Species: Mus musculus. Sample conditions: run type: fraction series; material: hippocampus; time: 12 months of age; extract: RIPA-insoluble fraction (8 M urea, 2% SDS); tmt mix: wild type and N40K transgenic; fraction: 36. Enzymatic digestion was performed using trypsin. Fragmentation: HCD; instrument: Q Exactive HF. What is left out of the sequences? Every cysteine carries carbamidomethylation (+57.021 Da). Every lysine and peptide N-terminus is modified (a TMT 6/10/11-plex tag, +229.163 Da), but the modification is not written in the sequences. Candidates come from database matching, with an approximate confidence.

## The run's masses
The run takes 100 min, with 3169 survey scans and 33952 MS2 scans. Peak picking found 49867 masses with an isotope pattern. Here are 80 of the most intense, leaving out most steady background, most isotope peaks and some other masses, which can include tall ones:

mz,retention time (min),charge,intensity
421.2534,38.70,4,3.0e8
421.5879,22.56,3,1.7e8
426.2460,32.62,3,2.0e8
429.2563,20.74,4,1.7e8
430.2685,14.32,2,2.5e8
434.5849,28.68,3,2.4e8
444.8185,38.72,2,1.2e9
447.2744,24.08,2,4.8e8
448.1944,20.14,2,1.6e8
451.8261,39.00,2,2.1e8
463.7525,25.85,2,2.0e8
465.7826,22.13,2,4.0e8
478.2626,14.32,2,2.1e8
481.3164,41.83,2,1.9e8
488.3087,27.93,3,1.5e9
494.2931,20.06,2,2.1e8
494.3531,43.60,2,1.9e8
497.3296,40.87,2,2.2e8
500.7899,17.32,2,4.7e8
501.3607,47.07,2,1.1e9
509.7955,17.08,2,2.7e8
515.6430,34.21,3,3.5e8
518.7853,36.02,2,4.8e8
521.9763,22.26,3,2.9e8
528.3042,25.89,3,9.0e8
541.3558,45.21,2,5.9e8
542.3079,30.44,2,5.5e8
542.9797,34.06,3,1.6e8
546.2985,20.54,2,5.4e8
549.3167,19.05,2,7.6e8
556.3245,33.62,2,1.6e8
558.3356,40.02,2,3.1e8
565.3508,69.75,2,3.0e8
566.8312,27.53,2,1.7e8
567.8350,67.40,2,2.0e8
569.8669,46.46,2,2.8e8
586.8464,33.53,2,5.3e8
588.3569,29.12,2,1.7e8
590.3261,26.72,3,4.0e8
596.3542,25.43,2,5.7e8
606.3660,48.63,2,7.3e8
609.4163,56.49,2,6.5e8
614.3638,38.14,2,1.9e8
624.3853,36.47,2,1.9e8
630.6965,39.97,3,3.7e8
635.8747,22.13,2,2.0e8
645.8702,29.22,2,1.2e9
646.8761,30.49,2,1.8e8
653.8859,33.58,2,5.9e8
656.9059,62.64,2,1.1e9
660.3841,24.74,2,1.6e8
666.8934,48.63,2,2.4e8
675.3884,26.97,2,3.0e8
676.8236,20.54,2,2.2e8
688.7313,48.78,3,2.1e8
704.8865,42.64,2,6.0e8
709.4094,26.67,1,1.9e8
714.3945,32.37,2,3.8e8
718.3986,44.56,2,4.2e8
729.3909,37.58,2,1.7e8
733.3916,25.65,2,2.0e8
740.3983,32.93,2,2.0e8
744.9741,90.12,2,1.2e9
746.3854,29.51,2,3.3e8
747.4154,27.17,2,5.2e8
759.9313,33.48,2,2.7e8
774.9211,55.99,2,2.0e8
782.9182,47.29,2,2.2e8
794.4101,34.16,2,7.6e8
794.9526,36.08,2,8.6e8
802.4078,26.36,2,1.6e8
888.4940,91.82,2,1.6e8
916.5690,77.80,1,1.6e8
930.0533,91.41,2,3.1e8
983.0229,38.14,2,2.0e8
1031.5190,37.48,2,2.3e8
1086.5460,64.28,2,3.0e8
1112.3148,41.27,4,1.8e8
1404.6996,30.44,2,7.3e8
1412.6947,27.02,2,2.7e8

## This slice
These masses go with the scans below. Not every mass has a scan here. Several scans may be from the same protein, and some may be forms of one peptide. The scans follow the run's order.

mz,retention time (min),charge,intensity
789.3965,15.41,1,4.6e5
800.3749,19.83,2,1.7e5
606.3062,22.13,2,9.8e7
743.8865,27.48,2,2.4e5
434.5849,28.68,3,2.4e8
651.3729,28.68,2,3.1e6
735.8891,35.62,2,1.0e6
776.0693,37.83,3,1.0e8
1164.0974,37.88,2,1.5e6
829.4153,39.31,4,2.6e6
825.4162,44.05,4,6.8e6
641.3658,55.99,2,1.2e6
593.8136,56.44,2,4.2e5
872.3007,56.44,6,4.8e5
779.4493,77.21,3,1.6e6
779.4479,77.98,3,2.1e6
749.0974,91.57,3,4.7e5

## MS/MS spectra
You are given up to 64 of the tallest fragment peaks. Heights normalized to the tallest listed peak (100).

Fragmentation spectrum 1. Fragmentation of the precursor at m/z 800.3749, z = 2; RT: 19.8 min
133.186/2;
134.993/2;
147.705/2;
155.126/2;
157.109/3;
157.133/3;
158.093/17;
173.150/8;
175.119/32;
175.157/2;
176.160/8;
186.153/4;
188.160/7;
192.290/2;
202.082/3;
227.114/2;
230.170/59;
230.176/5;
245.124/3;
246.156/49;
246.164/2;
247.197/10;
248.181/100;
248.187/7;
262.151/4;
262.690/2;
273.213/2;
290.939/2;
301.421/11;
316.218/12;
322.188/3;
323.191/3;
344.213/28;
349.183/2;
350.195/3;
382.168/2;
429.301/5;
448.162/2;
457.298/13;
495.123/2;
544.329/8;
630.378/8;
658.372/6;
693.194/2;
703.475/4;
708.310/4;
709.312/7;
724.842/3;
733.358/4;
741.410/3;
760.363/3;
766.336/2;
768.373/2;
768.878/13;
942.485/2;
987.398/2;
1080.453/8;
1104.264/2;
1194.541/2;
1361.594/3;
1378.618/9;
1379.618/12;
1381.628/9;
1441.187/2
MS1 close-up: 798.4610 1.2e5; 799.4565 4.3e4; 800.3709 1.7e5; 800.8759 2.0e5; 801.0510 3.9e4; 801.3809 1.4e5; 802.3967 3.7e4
ID: NISNM[Oxidation]SNMNSSR
Match confidence: 95%
Annotation: 175.119 [y1]; 262.151 [y2]; 349.183 [y3]; 708.310 [y6]; 344.213 [b1]; 457.298 [b2]; 544.329 [b3]; 658.372 [b4]; 157.109 [y1-H2O]; 158.093 [y1-NH3]; 245.124 [y2-NH3]; 741.410 [b5-CH4SO]; 942.485 [b7-CH4SO]; 316.218 [a1]; 429.301 [a2]; 630.378 [a4]; 768.373 [p-CH4SO++]; 230.170 [cleaved tag]

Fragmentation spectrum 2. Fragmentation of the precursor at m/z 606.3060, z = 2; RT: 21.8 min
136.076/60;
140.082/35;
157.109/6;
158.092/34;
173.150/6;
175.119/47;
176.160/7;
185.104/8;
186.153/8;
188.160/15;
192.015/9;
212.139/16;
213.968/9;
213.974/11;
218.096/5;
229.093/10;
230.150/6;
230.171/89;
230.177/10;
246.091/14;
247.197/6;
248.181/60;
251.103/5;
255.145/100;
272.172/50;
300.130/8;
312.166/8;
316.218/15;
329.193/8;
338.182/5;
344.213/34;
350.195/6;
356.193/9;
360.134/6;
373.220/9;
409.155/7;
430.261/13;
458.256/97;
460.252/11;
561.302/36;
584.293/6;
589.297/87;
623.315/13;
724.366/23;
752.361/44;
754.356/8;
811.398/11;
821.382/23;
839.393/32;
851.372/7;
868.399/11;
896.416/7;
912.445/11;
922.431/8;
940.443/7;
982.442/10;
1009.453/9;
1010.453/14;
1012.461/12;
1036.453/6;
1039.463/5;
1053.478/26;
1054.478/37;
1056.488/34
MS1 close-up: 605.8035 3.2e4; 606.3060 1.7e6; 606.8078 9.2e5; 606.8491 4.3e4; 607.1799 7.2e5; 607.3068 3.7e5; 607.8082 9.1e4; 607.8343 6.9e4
ID: NNMYSTPR
Match confidence: 99%
Annotation: 175.119 [y1]; 272.172 [y2]; 373.220 [y3]; 460.252 [y4]; 623.315 [y5]; 754.356 [y6]; 868.399 [y7]; 344.213 [b1]; 458.256 [b2]; 589.297 [b3]; 752.361 [b4]; 839.393 [b5]; 940.443 [b6]; 157.109 [y1-H2O]; 158.092 [y1-NH3]; 255.145 [y2-NH3]; 356.193 [y3-NH3]; 851.372 [y7-NH3]; 821.382 [b5-H2O]; 922.431 [b6-H2O]; 316.218 [a1]; 430.261 [a2]; 561.302 [a3]; 724.366 [a4]; 811.398 [a5]; 912.445 [a6]; 218.096 [int. NM-CO]; 246.091 [int. NM]; 251.103 [int. YS]; 409.155 [int. NMY]; 136.076 [immonium Y]; 230.171 [cleaved tag]

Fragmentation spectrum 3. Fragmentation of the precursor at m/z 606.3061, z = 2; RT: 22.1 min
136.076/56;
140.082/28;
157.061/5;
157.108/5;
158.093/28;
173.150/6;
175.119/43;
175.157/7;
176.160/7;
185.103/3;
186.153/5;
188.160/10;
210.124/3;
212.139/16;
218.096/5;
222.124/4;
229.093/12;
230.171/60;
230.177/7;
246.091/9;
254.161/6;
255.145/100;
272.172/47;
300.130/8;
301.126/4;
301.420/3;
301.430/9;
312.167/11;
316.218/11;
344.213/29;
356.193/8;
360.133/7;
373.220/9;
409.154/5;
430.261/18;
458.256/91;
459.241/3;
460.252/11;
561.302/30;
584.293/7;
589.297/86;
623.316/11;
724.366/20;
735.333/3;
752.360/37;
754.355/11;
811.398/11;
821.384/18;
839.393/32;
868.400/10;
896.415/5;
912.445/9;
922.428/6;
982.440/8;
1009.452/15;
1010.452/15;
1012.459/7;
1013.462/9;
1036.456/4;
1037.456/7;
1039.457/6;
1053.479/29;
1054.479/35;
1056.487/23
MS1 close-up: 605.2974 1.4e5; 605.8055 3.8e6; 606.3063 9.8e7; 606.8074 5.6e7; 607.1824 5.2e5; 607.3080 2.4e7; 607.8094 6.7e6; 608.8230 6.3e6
Same precursor as scan 2 and at about the same time. The peaks in common include scan 2's b5, y1, y2, y3, y4, y5, y6 and y7.
ID: NNMYSTPR
Match confidence: 99%
Annotation: 175.119 [y1]; 272.172 [y2]; 373.220 [y3]; 460.252 [y4]; 623.316 [y5]; 754.355 [y6]; 868.400 [y7]; 344.213 [b1]; 458.256 [b2]; 589.297 [b3]; 752.360 [b4]; 839.393 [b5]; 157.108 [y1-H2O]; 158.093 [y1-NH3]; 254.161 [y2-H2O]; 255.145 [y2-NH3]; 356.193 [y3-NH3]; 735.333 [b4-NH3]; 821.384 [b5-H2O]; 922.428 [b6-H2O]; 316.218 [a1]; 430.261 [a2]; 561.302 [a3]; 724.366 [a4]; 811.398 [a5]; 218.096 [int. NM-CO]; 246.091 [int. NM]; 409.154 [int. NMY]; 136.076 [immonium Y]; 230.171 [cleaved tag]

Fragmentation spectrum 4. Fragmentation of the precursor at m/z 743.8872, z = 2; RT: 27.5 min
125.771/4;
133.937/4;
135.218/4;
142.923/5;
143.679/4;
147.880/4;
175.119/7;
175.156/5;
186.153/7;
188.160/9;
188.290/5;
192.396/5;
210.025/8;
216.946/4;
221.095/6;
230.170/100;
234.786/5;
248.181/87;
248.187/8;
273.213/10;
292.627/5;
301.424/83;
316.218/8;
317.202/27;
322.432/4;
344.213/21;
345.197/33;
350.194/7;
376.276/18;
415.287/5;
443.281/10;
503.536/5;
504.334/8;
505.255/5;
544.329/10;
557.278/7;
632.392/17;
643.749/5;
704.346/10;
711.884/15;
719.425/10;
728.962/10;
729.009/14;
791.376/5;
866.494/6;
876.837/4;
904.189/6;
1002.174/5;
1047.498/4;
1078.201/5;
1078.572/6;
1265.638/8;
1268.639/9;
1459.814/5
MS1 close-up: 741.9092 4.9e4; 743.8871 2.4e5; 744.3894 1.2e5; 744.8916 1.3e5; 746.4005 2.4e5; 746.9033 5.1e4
ID: DM[Oxidation]EFSQQK
Match confidence: 99%
Annotation: 376.276 [y1]; 504.334 [y2]; 632.392 [y3]; 719.425 [y4]; 866.494 [y5]; 345.197 [b1]; 1078.572 [y7-CH4SO]; 557.278 [b3-CH4SO]; 704.346 [b4-CH4SO]; 791.376 [b5-CH4SO]; 1047.498 [b7-CH4SO]; 317.202 [a1]; 711.884 [p-CH4SO++]; 230.170 [cleaved tag]

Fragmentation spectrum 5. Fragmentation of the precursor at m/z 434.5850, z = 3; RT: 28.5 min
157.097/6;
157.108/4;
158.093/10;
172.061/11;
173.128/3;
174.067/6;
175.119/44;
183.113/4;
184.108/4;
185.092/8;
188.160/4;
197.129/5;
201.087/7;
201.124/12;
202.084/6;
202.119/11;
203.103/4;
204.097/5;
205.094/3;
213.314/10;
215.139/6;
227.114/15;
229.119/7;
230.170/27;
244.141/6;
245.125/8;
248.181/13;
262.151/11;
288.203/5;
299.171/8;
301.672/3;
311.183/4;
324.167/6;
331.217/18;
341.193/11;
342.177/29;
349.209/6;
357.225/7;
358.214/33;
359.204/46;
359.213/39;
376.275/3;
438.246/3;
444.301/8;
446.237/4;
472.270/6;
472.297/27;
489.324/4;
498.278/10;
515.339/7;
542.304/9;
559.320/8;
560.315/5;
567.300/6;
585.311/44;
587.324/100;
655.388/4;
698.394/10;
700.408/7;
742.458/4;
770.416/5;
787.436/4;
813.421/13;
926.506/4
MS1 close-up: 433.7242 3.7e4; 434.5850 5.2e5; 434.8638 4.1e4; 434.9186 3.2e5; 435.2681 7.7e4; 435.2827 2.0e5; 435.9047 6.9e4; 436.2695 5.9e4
ID: EIDLSRPSR
Match confidence: 99%
Annotation: 175.119 [y1]; 262.151 [y2]; 359.204 [y3]; 301.672 [y5++]; 358.214 [y6++]; 359.213 [b1]; 472.297 [b2]; 587.324 [b3]; 700.408 [b4]; 787.436 [b5]; 472.270 [b6++]; 157.108 [y1-H2O]; 158.093 [y1-NH3]; 244.141 [y2-H2O]; 245.125 [y2-NH3]; 341.193 [y3-H2O]; 342.177 [y3-NH3]; 498.278 [y4-NH3]; 585.311 [y5-NH3]; 698.394 [y6-NH3]; 349.209 [y6-H2O++]; 813.421 [y7-NH3]; 331.217 [a1]; 444.301 [a2]; 157.097 [int. PS-CO]; 173.128 [int. LS-CO]; 183.113 [int. LS-H2O]; 185.092 [int. PS]; 201.124 [int. LS]; 229.119 [int. ID]; 357.225 [int. LSR]; 230.170 [cleaved tag]

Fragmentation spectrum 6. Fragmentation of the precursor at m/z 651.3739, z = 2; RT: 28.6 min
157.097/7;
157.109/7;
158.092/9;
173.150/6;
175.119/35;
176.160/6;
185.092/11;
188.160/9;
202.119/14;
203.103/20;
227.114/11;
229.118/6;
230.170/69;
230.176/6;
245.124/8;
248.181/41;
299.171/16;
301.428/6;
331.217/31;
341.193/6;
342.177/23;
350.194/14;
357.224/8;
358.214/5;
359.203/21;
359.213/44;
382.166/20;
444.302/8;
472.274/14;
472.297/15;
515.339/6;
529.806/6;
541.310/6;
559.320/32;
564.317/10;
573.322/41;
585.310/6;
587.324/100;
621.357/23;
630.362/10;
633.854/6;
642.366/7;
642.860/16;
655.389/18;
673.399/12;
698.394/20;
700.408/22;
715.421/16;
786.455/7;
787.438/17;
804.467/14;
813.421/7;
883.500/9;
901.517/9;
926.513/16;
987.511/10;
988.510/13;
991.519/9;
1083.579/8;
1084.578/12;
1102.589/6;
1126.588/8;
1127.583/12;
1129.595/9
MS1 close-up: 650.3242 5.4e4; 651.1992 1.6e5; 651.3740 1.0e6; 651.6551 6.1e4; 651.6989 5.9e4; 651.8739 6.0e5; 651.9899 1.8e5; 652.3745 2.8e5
Same neutral mass as scan 5, in a different charge state and at about the same time. The peaks in common include scan 5's b2, b3, b4, b5, b6++, y1, y3 and y6++.
ID: EIDLSRPSR
Match confidence: 99%
Annotation: 175.119 [y1]; 359.203 [y3]; 715.421 [y6]; 358.214 [y6++]; 359.213 [b1]; 472.297 [b2]; 587.324 [b3]; 700.408 [b4]; 787.438 [b5]; 472.274 [b6++]; 564.317 [b8++]; 157.109 [y1-H2O]; 158.092 [y1-NH3]; 245.124 [y2-NH3]; 341.193 [y3-H2O]; 342.177 [y3-NH3]; 585.310 [y5-NH3]; 698.394 [y6-NH3]; 813.421 [y7-NH3]; 926.513 [b6-NH3]; 331.217 [a1]; 444.302 [a2]; 642.366 [p-H2O++]; 642.860 [p-NH3++]; 157.097 [int. PS-CO]; 185.092 [int. PS]; 229.118 [int. ID]; 357.224 [int. LSR]; 230.170 [cleaved tag]

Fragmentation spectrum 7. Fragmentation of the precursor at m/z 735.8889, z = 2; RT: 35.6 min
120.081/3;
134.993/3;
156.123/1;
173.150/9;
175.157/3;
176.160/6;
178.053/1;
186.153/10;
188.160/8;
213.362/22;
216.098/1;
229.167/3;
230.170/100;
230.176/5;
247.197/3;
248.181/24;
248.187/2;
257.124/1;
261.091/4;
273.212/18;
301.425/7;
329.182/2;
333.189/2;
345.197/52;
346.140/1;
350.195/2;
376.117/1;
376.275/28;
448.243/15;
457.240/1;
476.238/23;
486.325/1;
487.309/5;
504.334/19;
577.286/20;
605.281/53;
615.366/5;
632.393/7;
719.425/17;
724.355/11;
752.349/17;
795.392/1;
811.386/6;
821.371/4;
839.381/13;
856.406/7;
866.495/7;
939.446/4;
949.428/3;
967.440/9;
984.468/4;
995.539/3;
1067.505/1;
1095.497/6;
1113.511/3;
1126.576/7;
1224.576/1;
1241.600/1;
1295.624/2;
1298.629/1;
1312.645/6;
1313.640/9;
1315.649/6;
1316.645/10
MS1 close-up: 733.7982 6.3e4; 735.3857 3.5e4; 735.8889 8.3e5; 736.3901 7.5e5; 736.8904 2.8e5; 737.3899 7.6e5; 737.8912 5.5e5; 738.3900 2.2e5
Against scan 4, this peptide measures about 16.00 Da lighter. The peaks in common include scan 4's b1, y1, y2, y3, y4 and y5.
ID: DMEFSQQK
Match confidence: 99%
Annotation: 376.275 [y1]; 504.334 [y2]; 632.393 [y3]; 719.425 [y4]; 866.495 [y5]; 995.539 [y6]; 1126.576 [y7]; 345.197 [b1]; 476.238 [b2]; 605.281 [b3]; 752.349 [b4]; 839.381 [b5]; 967.440 [b6]; 1095.497 [b7]; 486.325 [y2-H2O]; 487.309 [y2-NH3]; 615.366 [y3-NH3]; 821.371 [b5-H2O]; 949.428 [b6-H2O]; 448.243 [a2]; 577.286 [a3]; 724.355 [a4]; 811.386 [a5]; 939.446 [a6]; 1067.505 [a7]; 216.098 [int. SQ]; 257.124 [int. QQ]; 261.091 [int. ME]; 120.081 [immonium F]; 230.170 [cleaved tag]

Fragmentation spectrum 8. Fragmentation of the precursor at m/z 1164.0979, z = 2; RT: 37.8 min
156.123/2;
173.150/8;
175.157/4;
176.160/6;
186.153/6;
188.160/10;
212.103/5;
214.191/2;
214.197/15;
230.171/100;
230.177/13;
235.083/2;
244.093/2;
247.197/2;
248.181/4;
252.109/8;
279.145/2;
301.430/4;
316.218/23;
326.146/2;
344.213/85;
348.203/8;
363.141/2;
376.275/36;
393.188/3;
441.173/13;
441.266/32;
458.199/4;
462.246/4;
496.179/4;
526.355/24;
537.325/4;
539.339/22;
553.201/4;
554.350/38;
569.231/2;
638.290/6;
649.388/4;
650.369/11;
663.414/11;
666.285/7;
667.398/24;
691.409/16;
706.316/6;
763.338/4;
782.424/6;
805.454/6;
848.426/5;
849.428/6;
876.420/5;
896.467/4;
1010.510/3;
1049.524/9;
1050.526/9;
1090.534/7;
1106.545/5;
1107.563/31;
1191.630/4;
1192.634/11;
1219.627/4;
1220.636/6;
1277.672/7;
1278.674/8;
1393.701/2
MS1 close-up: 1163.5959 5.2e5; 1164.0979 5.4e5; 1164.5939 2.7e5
ID: NPLHNEDGLPNNDQYK with an M+1 precursor
Match confidence: 99%
Annotation: 376.275 [y1]; 539.339 [y2]; 667.398 [y3]; 782.424 [y4]; 896.467 [y5]; 1010.510 [y6]; 1107.563 [y7]; 1220.636 [y8]; 1277.672 [y9]; 344.213 [b1]; 441.266 [b2]; 554.350 [b3]; 691.409 [b4]; 805.454 [b5]; 1049.524 [b7]; 1106.545 [b8]; 1219.627 [b9]; 649.388 [y3-H2O]; 650.369 [y3-NH3]; 1090.534 [y7-NH3]; 537.325 [b3-NH3]; 316.218 [a1]; 526.355 [a3]; 663.414 [a4]; 1191.630 [a9]; 212.103 [int. PN]; 244.093 [int. NE]; 252.109 [int. HN]; 326.146 [int. PNN]; 348.203 [int. PLH]; 441.173 [int. PNND]; 462.246 [int. PLHN]; 496.179 [int. HNED]; 569.231 [int. PNNDQ]; 706.316 [int. PLHNED]; 230.171 [cleaved tag]; 1050.526 [b7 isotope]; 1192.634 [a9 isotope]; 1278.674 [y9 isotope]

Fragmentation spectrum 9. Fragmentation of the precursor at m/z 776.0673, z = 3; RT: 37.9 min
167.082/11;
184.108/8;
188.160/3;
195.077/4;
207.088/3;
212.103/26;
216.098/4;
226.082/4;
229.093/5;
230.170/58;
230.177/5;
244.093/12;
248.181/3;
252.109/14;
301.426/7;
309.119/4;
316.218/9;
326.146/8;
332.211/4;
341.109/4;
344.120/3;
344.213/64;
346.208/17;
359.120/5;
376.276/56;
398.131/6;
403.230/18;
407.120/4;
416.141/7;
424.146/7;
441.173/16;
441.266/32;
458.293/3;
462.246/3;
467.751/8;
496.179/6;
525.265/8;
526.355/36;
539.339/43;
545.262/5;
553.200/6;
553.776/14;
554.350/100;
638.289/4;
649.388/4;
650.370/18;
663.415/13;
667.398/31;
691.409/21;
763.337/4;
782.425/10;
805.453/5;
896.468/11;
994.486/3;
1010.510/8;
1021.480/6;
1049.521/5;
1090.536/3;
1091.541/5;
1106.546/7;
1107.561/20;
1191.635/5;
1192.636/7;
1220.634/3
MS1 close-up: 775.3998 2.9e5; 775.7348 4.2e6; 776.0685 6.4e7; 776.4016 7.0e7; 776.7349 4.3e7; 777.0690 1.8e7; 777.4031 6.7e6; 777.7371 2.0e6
ID: NPLHNEDGLPNNDQYK
Match confidence: 99%
Annotation: 376.276 [y1]; 539.339 [y2]; 667.398 [y3]; 782.425 [y4]; 896.468 [y5]; 1010.510 [y6]; 1107.561 [y7]; 344.213 [b1]; 441.266 [b2]; 554.350 [b3]; 691.409 [b4]; 346.208 [b4++]; 805.453 [b5]; 403.230 [b5++]; 467.751 [b6++]; 1049.521 [b7]; 525.265 [b7++]; 1106.546 [b8]; 553.776 [b8++]; 649.388 [y3-H2O]; 650.370 [y3-NH3]; 1090.536 [y7-NH3]; 545.262 [b8-NH3++]; 316.218 [a1]; 526.355 [a3]; 663.415 [a4]; 184.108 [int. PN-CO]; 212.103 [int. PN]; 216.098 [int. NE-CO]; 226.082 [int. NE-H2O]; 229.093 [int. NN]; 244.093 [int. NE]; 252.109 [int. HN]; 326.146 [int. PNN]; 341.109 [int. NED-H2O]; 344.120 [int. NND]; 359.120 [int. NED]; 416.141 [int. NEDG]; 441.173 [int. PNND]; 462.246 [int. PLHN]; 496.179 [int. HNED]; 230.170 [cleaved tag]

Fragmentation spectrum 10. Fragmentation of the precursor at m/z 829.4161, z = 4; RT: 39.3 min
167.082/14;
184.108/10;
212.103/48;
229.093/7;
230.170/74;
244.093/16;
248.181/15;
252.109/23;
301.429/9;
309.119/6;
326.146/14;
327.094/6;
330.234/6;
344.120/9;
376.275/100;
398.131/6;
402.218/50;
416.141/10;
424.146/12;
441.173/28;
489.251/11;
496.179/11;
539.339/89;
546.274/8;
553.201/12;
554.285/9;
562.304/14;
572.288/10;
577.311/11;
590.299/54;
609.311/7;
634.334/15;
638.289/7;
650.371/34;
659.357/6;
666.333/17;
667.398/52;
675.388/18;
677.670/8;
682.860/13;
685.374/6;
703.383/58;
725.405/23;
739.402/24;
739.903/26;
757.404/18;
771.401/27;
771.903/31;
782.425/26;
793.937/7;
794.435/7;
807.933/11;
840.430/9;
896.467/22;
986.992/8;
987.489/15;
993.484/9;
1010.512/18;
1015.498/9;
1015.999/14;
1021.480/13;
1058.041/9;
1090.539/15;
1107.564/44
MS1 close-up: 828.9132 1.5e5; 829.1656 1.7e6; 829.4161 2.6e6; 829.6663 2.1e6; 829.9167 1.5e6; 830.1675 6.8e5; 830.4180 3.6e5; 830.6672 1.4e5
ID: GDSTLPM[Oxidation]NRNPLHNEDGLPNNDQYK with an M+1 precursor
Match confidence: 70%
Could also be: GDSTLP[Oxidation]MNRNPLHNEDGLPNNDQYK with an M+1 precursor - 25%
The doubt is over which residue is modified.
Annotation under the best match: 376.275 [y1]; 539.339 [y2]; 667.398 [y3]; 782.425 [y4]; 896.467 [y5]; 1010.512 [y6]; 1107.564 [y7]; 554.285 [y7++]; 402.218 [b2]; 489.251 [b3]; 590.299 [b4]; 703.383 [b5]; 609.311 [b9++]; 666.333 [b10++]; 771.401 [b12++]; 650.371 [y3-NH3]; 993.484 [y6-NH3]; 1090.539 [y7-NH3]; 572.288 [b4-H2O]; 685.374 [b5-H2O]; 562.304 [a4]; 675.388 [a5]; 184.108 [int. NP-CO]; 212.103 [int. NP]; 229.093 [int. NN]; 244.093 [int. NE]; 252.109 [int. HN]; 326.146 [int. PNN]; 344.120 [int. NND]; 416.141 [int. NEDG]; 441.173 [int. PNND]; 496.179 [int. HNED]; 230.170 [cleaved tag]; 771.903 [b12++ isotope]

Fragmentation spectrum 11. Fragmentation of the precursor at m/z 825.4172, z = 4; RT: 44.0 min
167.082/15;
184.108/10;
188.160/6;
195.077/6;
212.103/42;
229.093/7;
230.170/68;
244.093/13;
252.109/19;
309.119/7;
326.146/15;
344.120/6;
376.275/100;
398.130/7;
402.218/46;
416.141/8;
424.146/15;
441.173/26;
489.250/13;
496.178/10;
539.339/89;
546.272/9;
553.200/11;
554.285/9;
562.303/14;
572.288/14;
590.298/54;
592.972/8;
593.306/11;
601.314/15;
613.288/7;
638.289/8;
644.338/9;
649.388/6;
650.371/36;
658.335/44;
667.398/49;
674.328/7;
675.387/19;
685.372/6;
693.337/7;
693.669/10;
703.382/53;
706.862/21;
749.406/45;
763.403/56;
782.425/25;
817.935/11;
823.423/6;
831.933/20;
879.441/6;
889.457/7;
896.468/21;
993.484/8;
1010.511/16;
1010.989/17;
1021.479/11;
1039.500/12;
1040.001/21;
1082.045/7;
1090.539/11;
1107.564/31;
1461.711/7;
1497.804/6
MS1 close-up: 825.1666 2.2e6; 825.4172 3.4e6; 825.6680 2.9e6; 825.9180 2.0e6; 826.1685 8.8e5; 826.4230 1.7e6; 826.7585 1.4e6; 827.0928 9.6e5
ID: GDSTLPMNRNPLHNEDGLPNNDQYK with an M+1 precursor
Match confidence: 99%
Annotation: 376.275 [y1]; 539.339 [y2]; 667.398 [y3]; 782.425 [y4]; 896.468 [y5]; 1010.511 [y6]; 1107.564 [y7]; 554.285 [y7++]; 402.218 [b2]; 489.250 [b3]; 590.298 [b4]; 703.382 [b5]; 601.314 [b9++]; 658.335 [b10++]; 706.862 [b11++]; 763.403 [b12++]; 831.933 [b13++]; 592.972 [b14+++]; 1010.989 [b16++]; 674.328 [b16+++]; 1039.500 [b17++]; 693.337 [b17+++]; 649.388 [y3-H2O]; 650.371 [y3-NH3]; 879.441 [y5-NH3]; 993.484 [y6-NH3]; 1090.539 [y7-NH3]; 1040.001 [y16-H2O++]; 572.288 [b4-H2O]; 685.372 [b5-H2O]; 823.423 [b13-NH3++]; 562.303 [a4]; 675.387 [a5]; 184.108 [int. NP-CO]; 212.103 [int. NP]; 229.093 [int. NN]; 244.093 [int. NE]; 252.109 [int. HN]; 326.146 [int. PNN]; 344.120 [int. NND]; 416.141 [int. NEDG]; 441.173 [int. PNND]; 496.178 [int. HNED]; 613.288 [int. PMNRN]; 230.170 [cleaved tag]; 593.306 [b14+++ isotope]; 693.669 [b17+++ isotope]

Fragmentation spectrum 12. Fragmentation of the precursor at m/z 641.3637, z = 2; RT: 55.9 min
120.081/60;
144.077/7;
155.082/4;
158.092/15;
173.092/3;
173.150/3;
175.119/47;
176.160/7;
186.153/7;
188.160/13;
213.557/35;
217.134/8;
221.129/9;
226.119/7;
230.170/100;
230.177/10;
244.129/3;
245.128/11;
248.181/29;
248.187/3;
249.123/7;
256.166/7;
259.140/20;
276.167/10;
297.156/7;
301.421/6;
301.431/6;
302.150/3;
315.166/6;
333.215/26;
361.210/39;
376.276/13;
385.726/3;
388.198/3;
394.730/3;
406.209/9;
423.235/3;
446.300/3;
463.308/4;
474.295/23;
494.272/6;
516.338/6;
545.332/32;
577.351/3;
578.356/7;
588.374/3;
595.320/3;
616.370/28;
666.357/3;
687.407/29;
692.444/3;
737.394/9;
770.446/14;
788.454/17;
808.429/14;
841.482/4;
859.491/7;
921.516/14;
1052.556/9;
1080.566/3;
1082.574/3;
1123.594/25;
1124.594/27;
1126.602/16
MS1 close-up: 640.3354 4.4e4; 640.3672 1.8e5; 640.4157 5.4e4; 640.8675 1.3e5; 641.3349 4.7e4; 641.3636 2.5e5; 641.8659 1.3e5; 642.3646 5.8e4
ID: MLAAATAFTR
Match confidence: 99%
Annotation: 175.119 [y1]; 276.167 [y2]; 423.235 [y3]; 494.272 [y4]; 595.320 [y5]; 666.357 [y6]; 737.394 [y7]; 808.429 [y8]; 921.516 [y9]; 361.210 [b1]; 474.295 [b2]; 545.332 [b3]; 616.370 [b4]; 687.407 [b5]; 788.454 [b6]; 859.491 [b7]; 158.092 [y1-NH3]; 259.140 [y2-NH3]; 406.209 [y3-NH3]; 770.446 [b6-H2O]; 841.482 [b7-H2O]; 333.215 [a1]; 446.300 [a2]; 588.374 [a4]; 155.082 [int. AT-H2O]; 173.092 [int. AT]; 221.129 [int. FT-CO]; 226.119 [int. AAT-H2O]; 244.129 [int. AAT]; 249.123 [int. FT]; 256.166 [int. LAA]; 315.166 [int. AAAT]; 120.081 [immonium F]; 230.170 [cleaved tag]

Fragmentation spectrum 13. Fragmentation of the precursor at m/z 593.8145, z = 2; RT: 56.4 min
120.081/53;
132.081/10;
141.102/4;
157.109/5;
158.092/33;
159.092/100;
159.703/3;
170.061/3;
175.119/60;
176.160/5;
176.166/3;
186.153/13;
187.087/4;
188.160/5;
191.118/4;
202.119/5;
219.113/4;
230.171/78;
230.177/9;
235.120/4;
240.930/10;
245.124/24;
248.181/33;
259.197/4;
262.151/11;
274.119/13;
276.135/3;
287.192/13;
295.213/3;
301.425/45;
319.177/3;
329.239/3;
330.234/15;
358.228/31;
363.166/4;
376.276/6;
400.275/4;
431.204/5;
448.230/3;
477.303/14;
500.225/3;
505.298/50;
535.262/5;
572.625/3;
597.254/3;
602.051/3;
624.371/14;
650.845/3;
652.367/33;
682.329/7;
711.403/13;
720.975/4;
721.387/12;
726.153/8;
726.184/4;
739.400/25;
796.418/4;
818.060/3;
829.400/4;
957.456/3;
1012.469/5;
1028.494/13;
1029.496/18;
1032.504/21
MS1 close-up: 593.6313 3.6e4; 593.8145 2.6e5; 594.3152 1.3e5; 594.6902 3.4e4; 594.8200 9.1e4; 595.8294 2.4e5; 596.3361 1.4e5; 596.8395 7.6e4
ID: GAFFSWSR
Match confidence: 99%
Annotation: 175.119 [y1]; 262.151 [y2]; 448.230 [y3]; 535.262 [y4]; 682.329 [y5]; 829.400 [y6]; 287.192 [b1]; 358.228 [b2]; 505.298 [b3]; 652.367 [b4]; 739.400 [b5]; 157.109 [y1-H2O]; 158.092 [y1-NH3]; 245.124 [y2-NH3]; 431.204 [y3-NH3]; 721.387 [b5-H2O]; 259.197 [a1]; 330.234 [a2]; 477.303 [a3]; 624.371 [a4]; 711.403 [a5]; 191.118 [int. AF-CO]; 219.113 [int. AF]; 274.119 [int. SW]; 120.081 [immonium F]; 159.092 [immonium W]; 230.171 [cleaved tag]

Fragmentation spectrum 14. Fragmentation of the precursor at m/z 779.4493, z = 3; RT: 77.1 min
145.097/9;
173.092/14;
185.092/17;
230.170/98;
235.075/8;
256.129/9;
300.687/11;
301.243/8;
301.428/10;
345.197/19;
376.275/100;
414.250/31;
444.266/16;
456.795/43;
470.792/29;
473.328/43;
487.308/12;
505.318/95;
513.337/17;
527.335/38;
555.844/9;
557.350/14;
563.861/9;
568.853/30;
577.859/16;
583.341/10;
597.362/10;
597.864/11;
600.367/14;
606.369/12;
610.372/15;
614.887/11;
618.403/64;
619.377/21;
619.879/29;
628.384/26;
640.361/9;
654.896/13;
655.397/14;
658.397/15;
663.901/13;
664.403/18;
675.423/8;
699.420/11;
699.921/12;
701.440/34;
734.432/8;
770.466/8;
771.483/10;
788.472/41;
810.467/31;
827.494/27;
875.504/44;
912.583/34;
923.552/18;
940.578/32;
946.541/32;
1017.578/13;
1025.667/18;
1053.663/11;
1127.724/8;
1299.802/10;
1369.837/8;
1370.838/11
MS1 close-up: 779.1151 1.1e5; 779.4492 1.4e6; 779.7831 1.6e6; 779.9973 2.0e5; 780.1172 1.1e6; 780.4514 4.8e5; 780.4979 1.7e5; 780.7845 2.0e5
ID: VRDGLGILTTAASSM[Oxidation]LEK
Match confidence: 98%
Annotation: 376.275 [y1]; 505.318 [y2]; 618.403 [y3]; 600.367 [b3]; 300.687 [b3++]; 770.466 [b5]; 827.494 [b6]; 414.250 [b6++]; 940.578 [b7]; 470.792 [b7++]; 1053.663 [b8]; 527.335 [b8++]; 577.859 [b9++]; 628.384 [b10++]; 663.901 [b11++]; 699.420 [b12++]; 487.308 [y2-H2O]; 701.440 [y4-CH4SO]; 788.472 [y5-CH4SO]; 875.504 [y6-CH4SO]; 946.541 [y7-CH4SO]; 1017.578 [y8-CH4SO]; 583.341 [b3-NH3]; 640.361 [b4-NH3]; 810.467 [b6-NH3]; 923.552 [b7-NH3]; 568.853 [b9-H2O++]; 619.377 [b10-H2O++]; 654.896 [b11-H2O++]; 301.243 [a1]; 912.583 [a7]; 1025.667 [a8]; 145.097 [int. TA-CO]; 173.092 [int. TA]; 235.075 [int. SM[Oxidation]]; 230.170 [cleaved tag]; 619.879 [b10-H2O++ isotope]; 655.397 [b11-H2O++ isotope]; 664.403 [b11++ isotope]; 699.921 [b12++ isotope]

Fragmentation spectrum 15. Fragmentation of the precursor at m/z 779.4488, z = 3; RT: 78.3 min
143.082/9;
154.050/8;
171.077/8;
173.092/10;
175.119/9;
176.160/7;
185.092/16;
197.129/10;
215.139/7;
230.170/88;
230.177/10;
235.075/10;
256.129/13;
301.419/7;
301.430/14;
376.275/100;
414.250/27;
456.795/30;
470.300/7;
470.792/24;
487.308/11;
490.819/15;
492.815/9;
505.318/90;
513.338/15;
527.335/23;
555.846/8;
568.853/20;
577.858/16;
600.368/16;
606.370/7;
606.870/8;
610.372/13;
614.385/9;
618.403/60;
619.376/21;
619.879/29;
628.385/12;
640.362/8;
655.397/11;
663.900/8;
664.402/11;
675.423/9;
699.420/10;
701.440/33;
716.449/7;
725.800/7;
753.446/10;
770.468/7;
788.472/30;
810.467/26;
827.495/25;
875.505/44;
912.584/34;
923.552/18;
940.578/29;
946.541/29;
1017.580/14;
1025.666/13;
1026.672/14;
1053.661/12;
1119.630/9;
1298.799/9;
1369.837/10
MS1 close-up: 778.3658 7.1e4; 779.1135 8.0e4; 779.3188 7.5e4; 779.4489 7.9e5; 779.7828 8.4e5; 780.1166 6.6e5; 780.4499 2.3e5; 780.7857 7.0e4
Same precursor as scan 14. Recurring here: that scan's b8++, b9++, b10++, b11++, b12++, y1, y2 and y3.
ID: VRDGLGILTTAASSM[Oxidation]LEK
Match confidence: 99%
Annotation: 376.275 [y1]; 505.318 [y2]; 618.403 [y3]; 600.368 [b3]; 770.468 [b5]; 827.495 [b6]; 414.250 [b6++]; 940.578 [b7]; 470.792 [b7++]; 1053.661 [b8]; 527.335 [b8++]; 577.858 [b9++]; 628.385 [b10++]; 663.900 [b11++]; 699.420 [b12++]; 487.308 [y2-H2O]; 701.440 [y4-CH4SO]; 788.472 [y5-CH4SO]; 875.505 [y6-CH4SO]; 946.541 [y7-CH4SO]; 1017.580 [y8-CH4SO]; 640.362 [b4-NH3]; 753.446 [b5-NH3]; 810.467 [b6-NH3]; 923.552 [b7-NH3]; 568.853 [b9-H2O++]; 619.376 [b10-H2O++]; 912.584 [a7]; 1025.666 [a8]; 143.082 [int. AA]; 173.092 [int. TA]; 197.129 [int. LT-H2O]; 215.139 [int. LT]; 235.075 [int. SM[Oxidation]]; 230.170 [cleaved tag]; 619.879 [b10-H2O++ isotope]; 664.402 [b11++ isotope]; 1026.672 [a8 isotope]

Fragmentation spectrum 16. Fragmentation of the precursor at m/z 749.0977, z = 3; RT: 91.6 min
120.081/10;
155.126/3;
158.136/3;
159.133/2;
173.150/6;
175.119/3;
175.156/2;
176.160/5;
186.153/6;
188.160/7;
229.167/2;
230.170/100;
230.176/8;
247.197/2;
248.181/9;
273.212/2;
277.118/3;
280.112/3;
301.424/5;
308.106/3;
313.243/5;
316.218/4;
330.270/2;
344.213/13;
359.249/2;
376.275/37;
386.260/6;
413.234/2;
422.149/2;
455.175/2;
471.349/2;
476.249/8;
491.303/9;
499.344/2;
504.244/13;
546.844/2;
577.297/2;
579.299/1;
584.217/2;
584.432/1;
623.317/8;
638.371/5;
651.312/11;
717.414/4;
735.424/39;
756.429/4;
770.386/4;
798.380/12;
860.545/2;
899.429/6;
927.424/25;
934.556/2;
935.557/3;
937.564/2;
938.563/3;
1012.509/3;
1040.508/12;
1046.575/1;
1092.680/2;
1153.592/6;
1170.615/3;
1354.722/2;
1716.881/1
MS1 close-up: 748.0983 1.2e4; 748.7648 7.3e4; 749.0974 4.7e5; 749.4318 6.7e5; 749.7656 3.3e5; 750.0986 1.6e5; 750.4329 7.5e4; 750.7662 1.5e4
ID: NCFFEIIKPFDK
Match confidence: 99%
Annotation: 376.275 [y1]; 491.303 [y2]; 638.371 [y3]; 735.424 [y4]; 1092.680 [y5]; 546.844 [y5++]; 344.213 [b1]; 504.244 [b2]; 651.312 [b3]; 798.380 [b4]; 927.424 [b5]; 1040.508 [b6]; 1153.592 [b7]; 359.249 [y1-NH3]; 717.414 [y4-H2O]; 316.218 [a1]; 476.249 [a2]; 623.317 [a3]; 770.386 [a4]; 899.429 [a5]; 1012.509 [a6]; 277.118 [int. FE]; 280.112 [int. CF-CO]; 308.106 [int. CF]; 455.175 [int. CFF]; 471.349 [int. IK]; 584.217 [int. CFFE]; 584.432 [int. IIK]; 120.081 [immonium F]; 230.170 [cleaved tag]

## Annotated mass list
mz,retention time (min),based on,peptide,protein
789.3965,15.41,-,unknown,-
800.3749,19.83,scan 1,NISNM[Oxidation]SNMNSSR,Grin2a
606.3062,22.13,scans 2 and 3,NNMYSTPR,Grin2a
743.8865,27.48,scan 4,DM[Oxidation]EFSQQK,Sugp2
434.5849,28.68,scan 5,EIDLSRPSR,Grin2a
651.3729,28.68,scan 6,EIDLSRPSR,Grin2a
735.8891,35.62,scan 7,DMEFSQQK,Sugp2
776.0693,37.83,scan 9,NPLHNEDGLPNNDQYK,Grin2a
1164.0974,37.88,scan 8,NPLHNEDGLPNNDQYK with an M+1 precursor,Grin2a
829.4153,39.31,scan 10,GDSTLPM[Oxidation]NRNPLHNEDGLPNNDQYK with an M+1 precursor (site uncertain),Grin2a
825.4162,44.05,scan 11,GDSTLPMNRNPLHNEDGLPNNDQYK with an M+1 precursor,Grin2a
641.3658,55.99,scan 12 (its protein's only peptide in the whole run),MLAAATAFTR,Hyls1 (rests on one peptide)
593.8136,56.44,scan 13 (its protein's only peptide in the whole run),GAFFSWSR,Rgs12 (rests on one peptide)
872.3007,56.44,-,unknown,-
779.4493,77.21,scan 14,VRDGLGILTTAASSM[Oxidation]LEK,Grin2a
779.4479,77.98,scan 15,VRDGLGILTTAASSM[Oxidation]LEK,Grin2a
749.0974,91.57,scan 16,NCFFEIIKPFDK,Sugp2

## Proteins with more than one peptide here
- Scans 1, 2, 3, 5, 6, 8, 9, 10, 11, 14 and 15: 6 peptides of Glutamate receptor ionotropic, NMDA 2A (Grin2a, P35436). These scans cover residues 292-309, 903-914, 1161-1185, 1301-1309 and 1436-1443 of its 1464 residues.
- Scans 4, 7 and 16: 2 peptides of SURP and G-patch domain-containing protein 2 (Sugp2, Q8CH09). These scans cover residues 406-417 and 986-993 of its 1067 residues.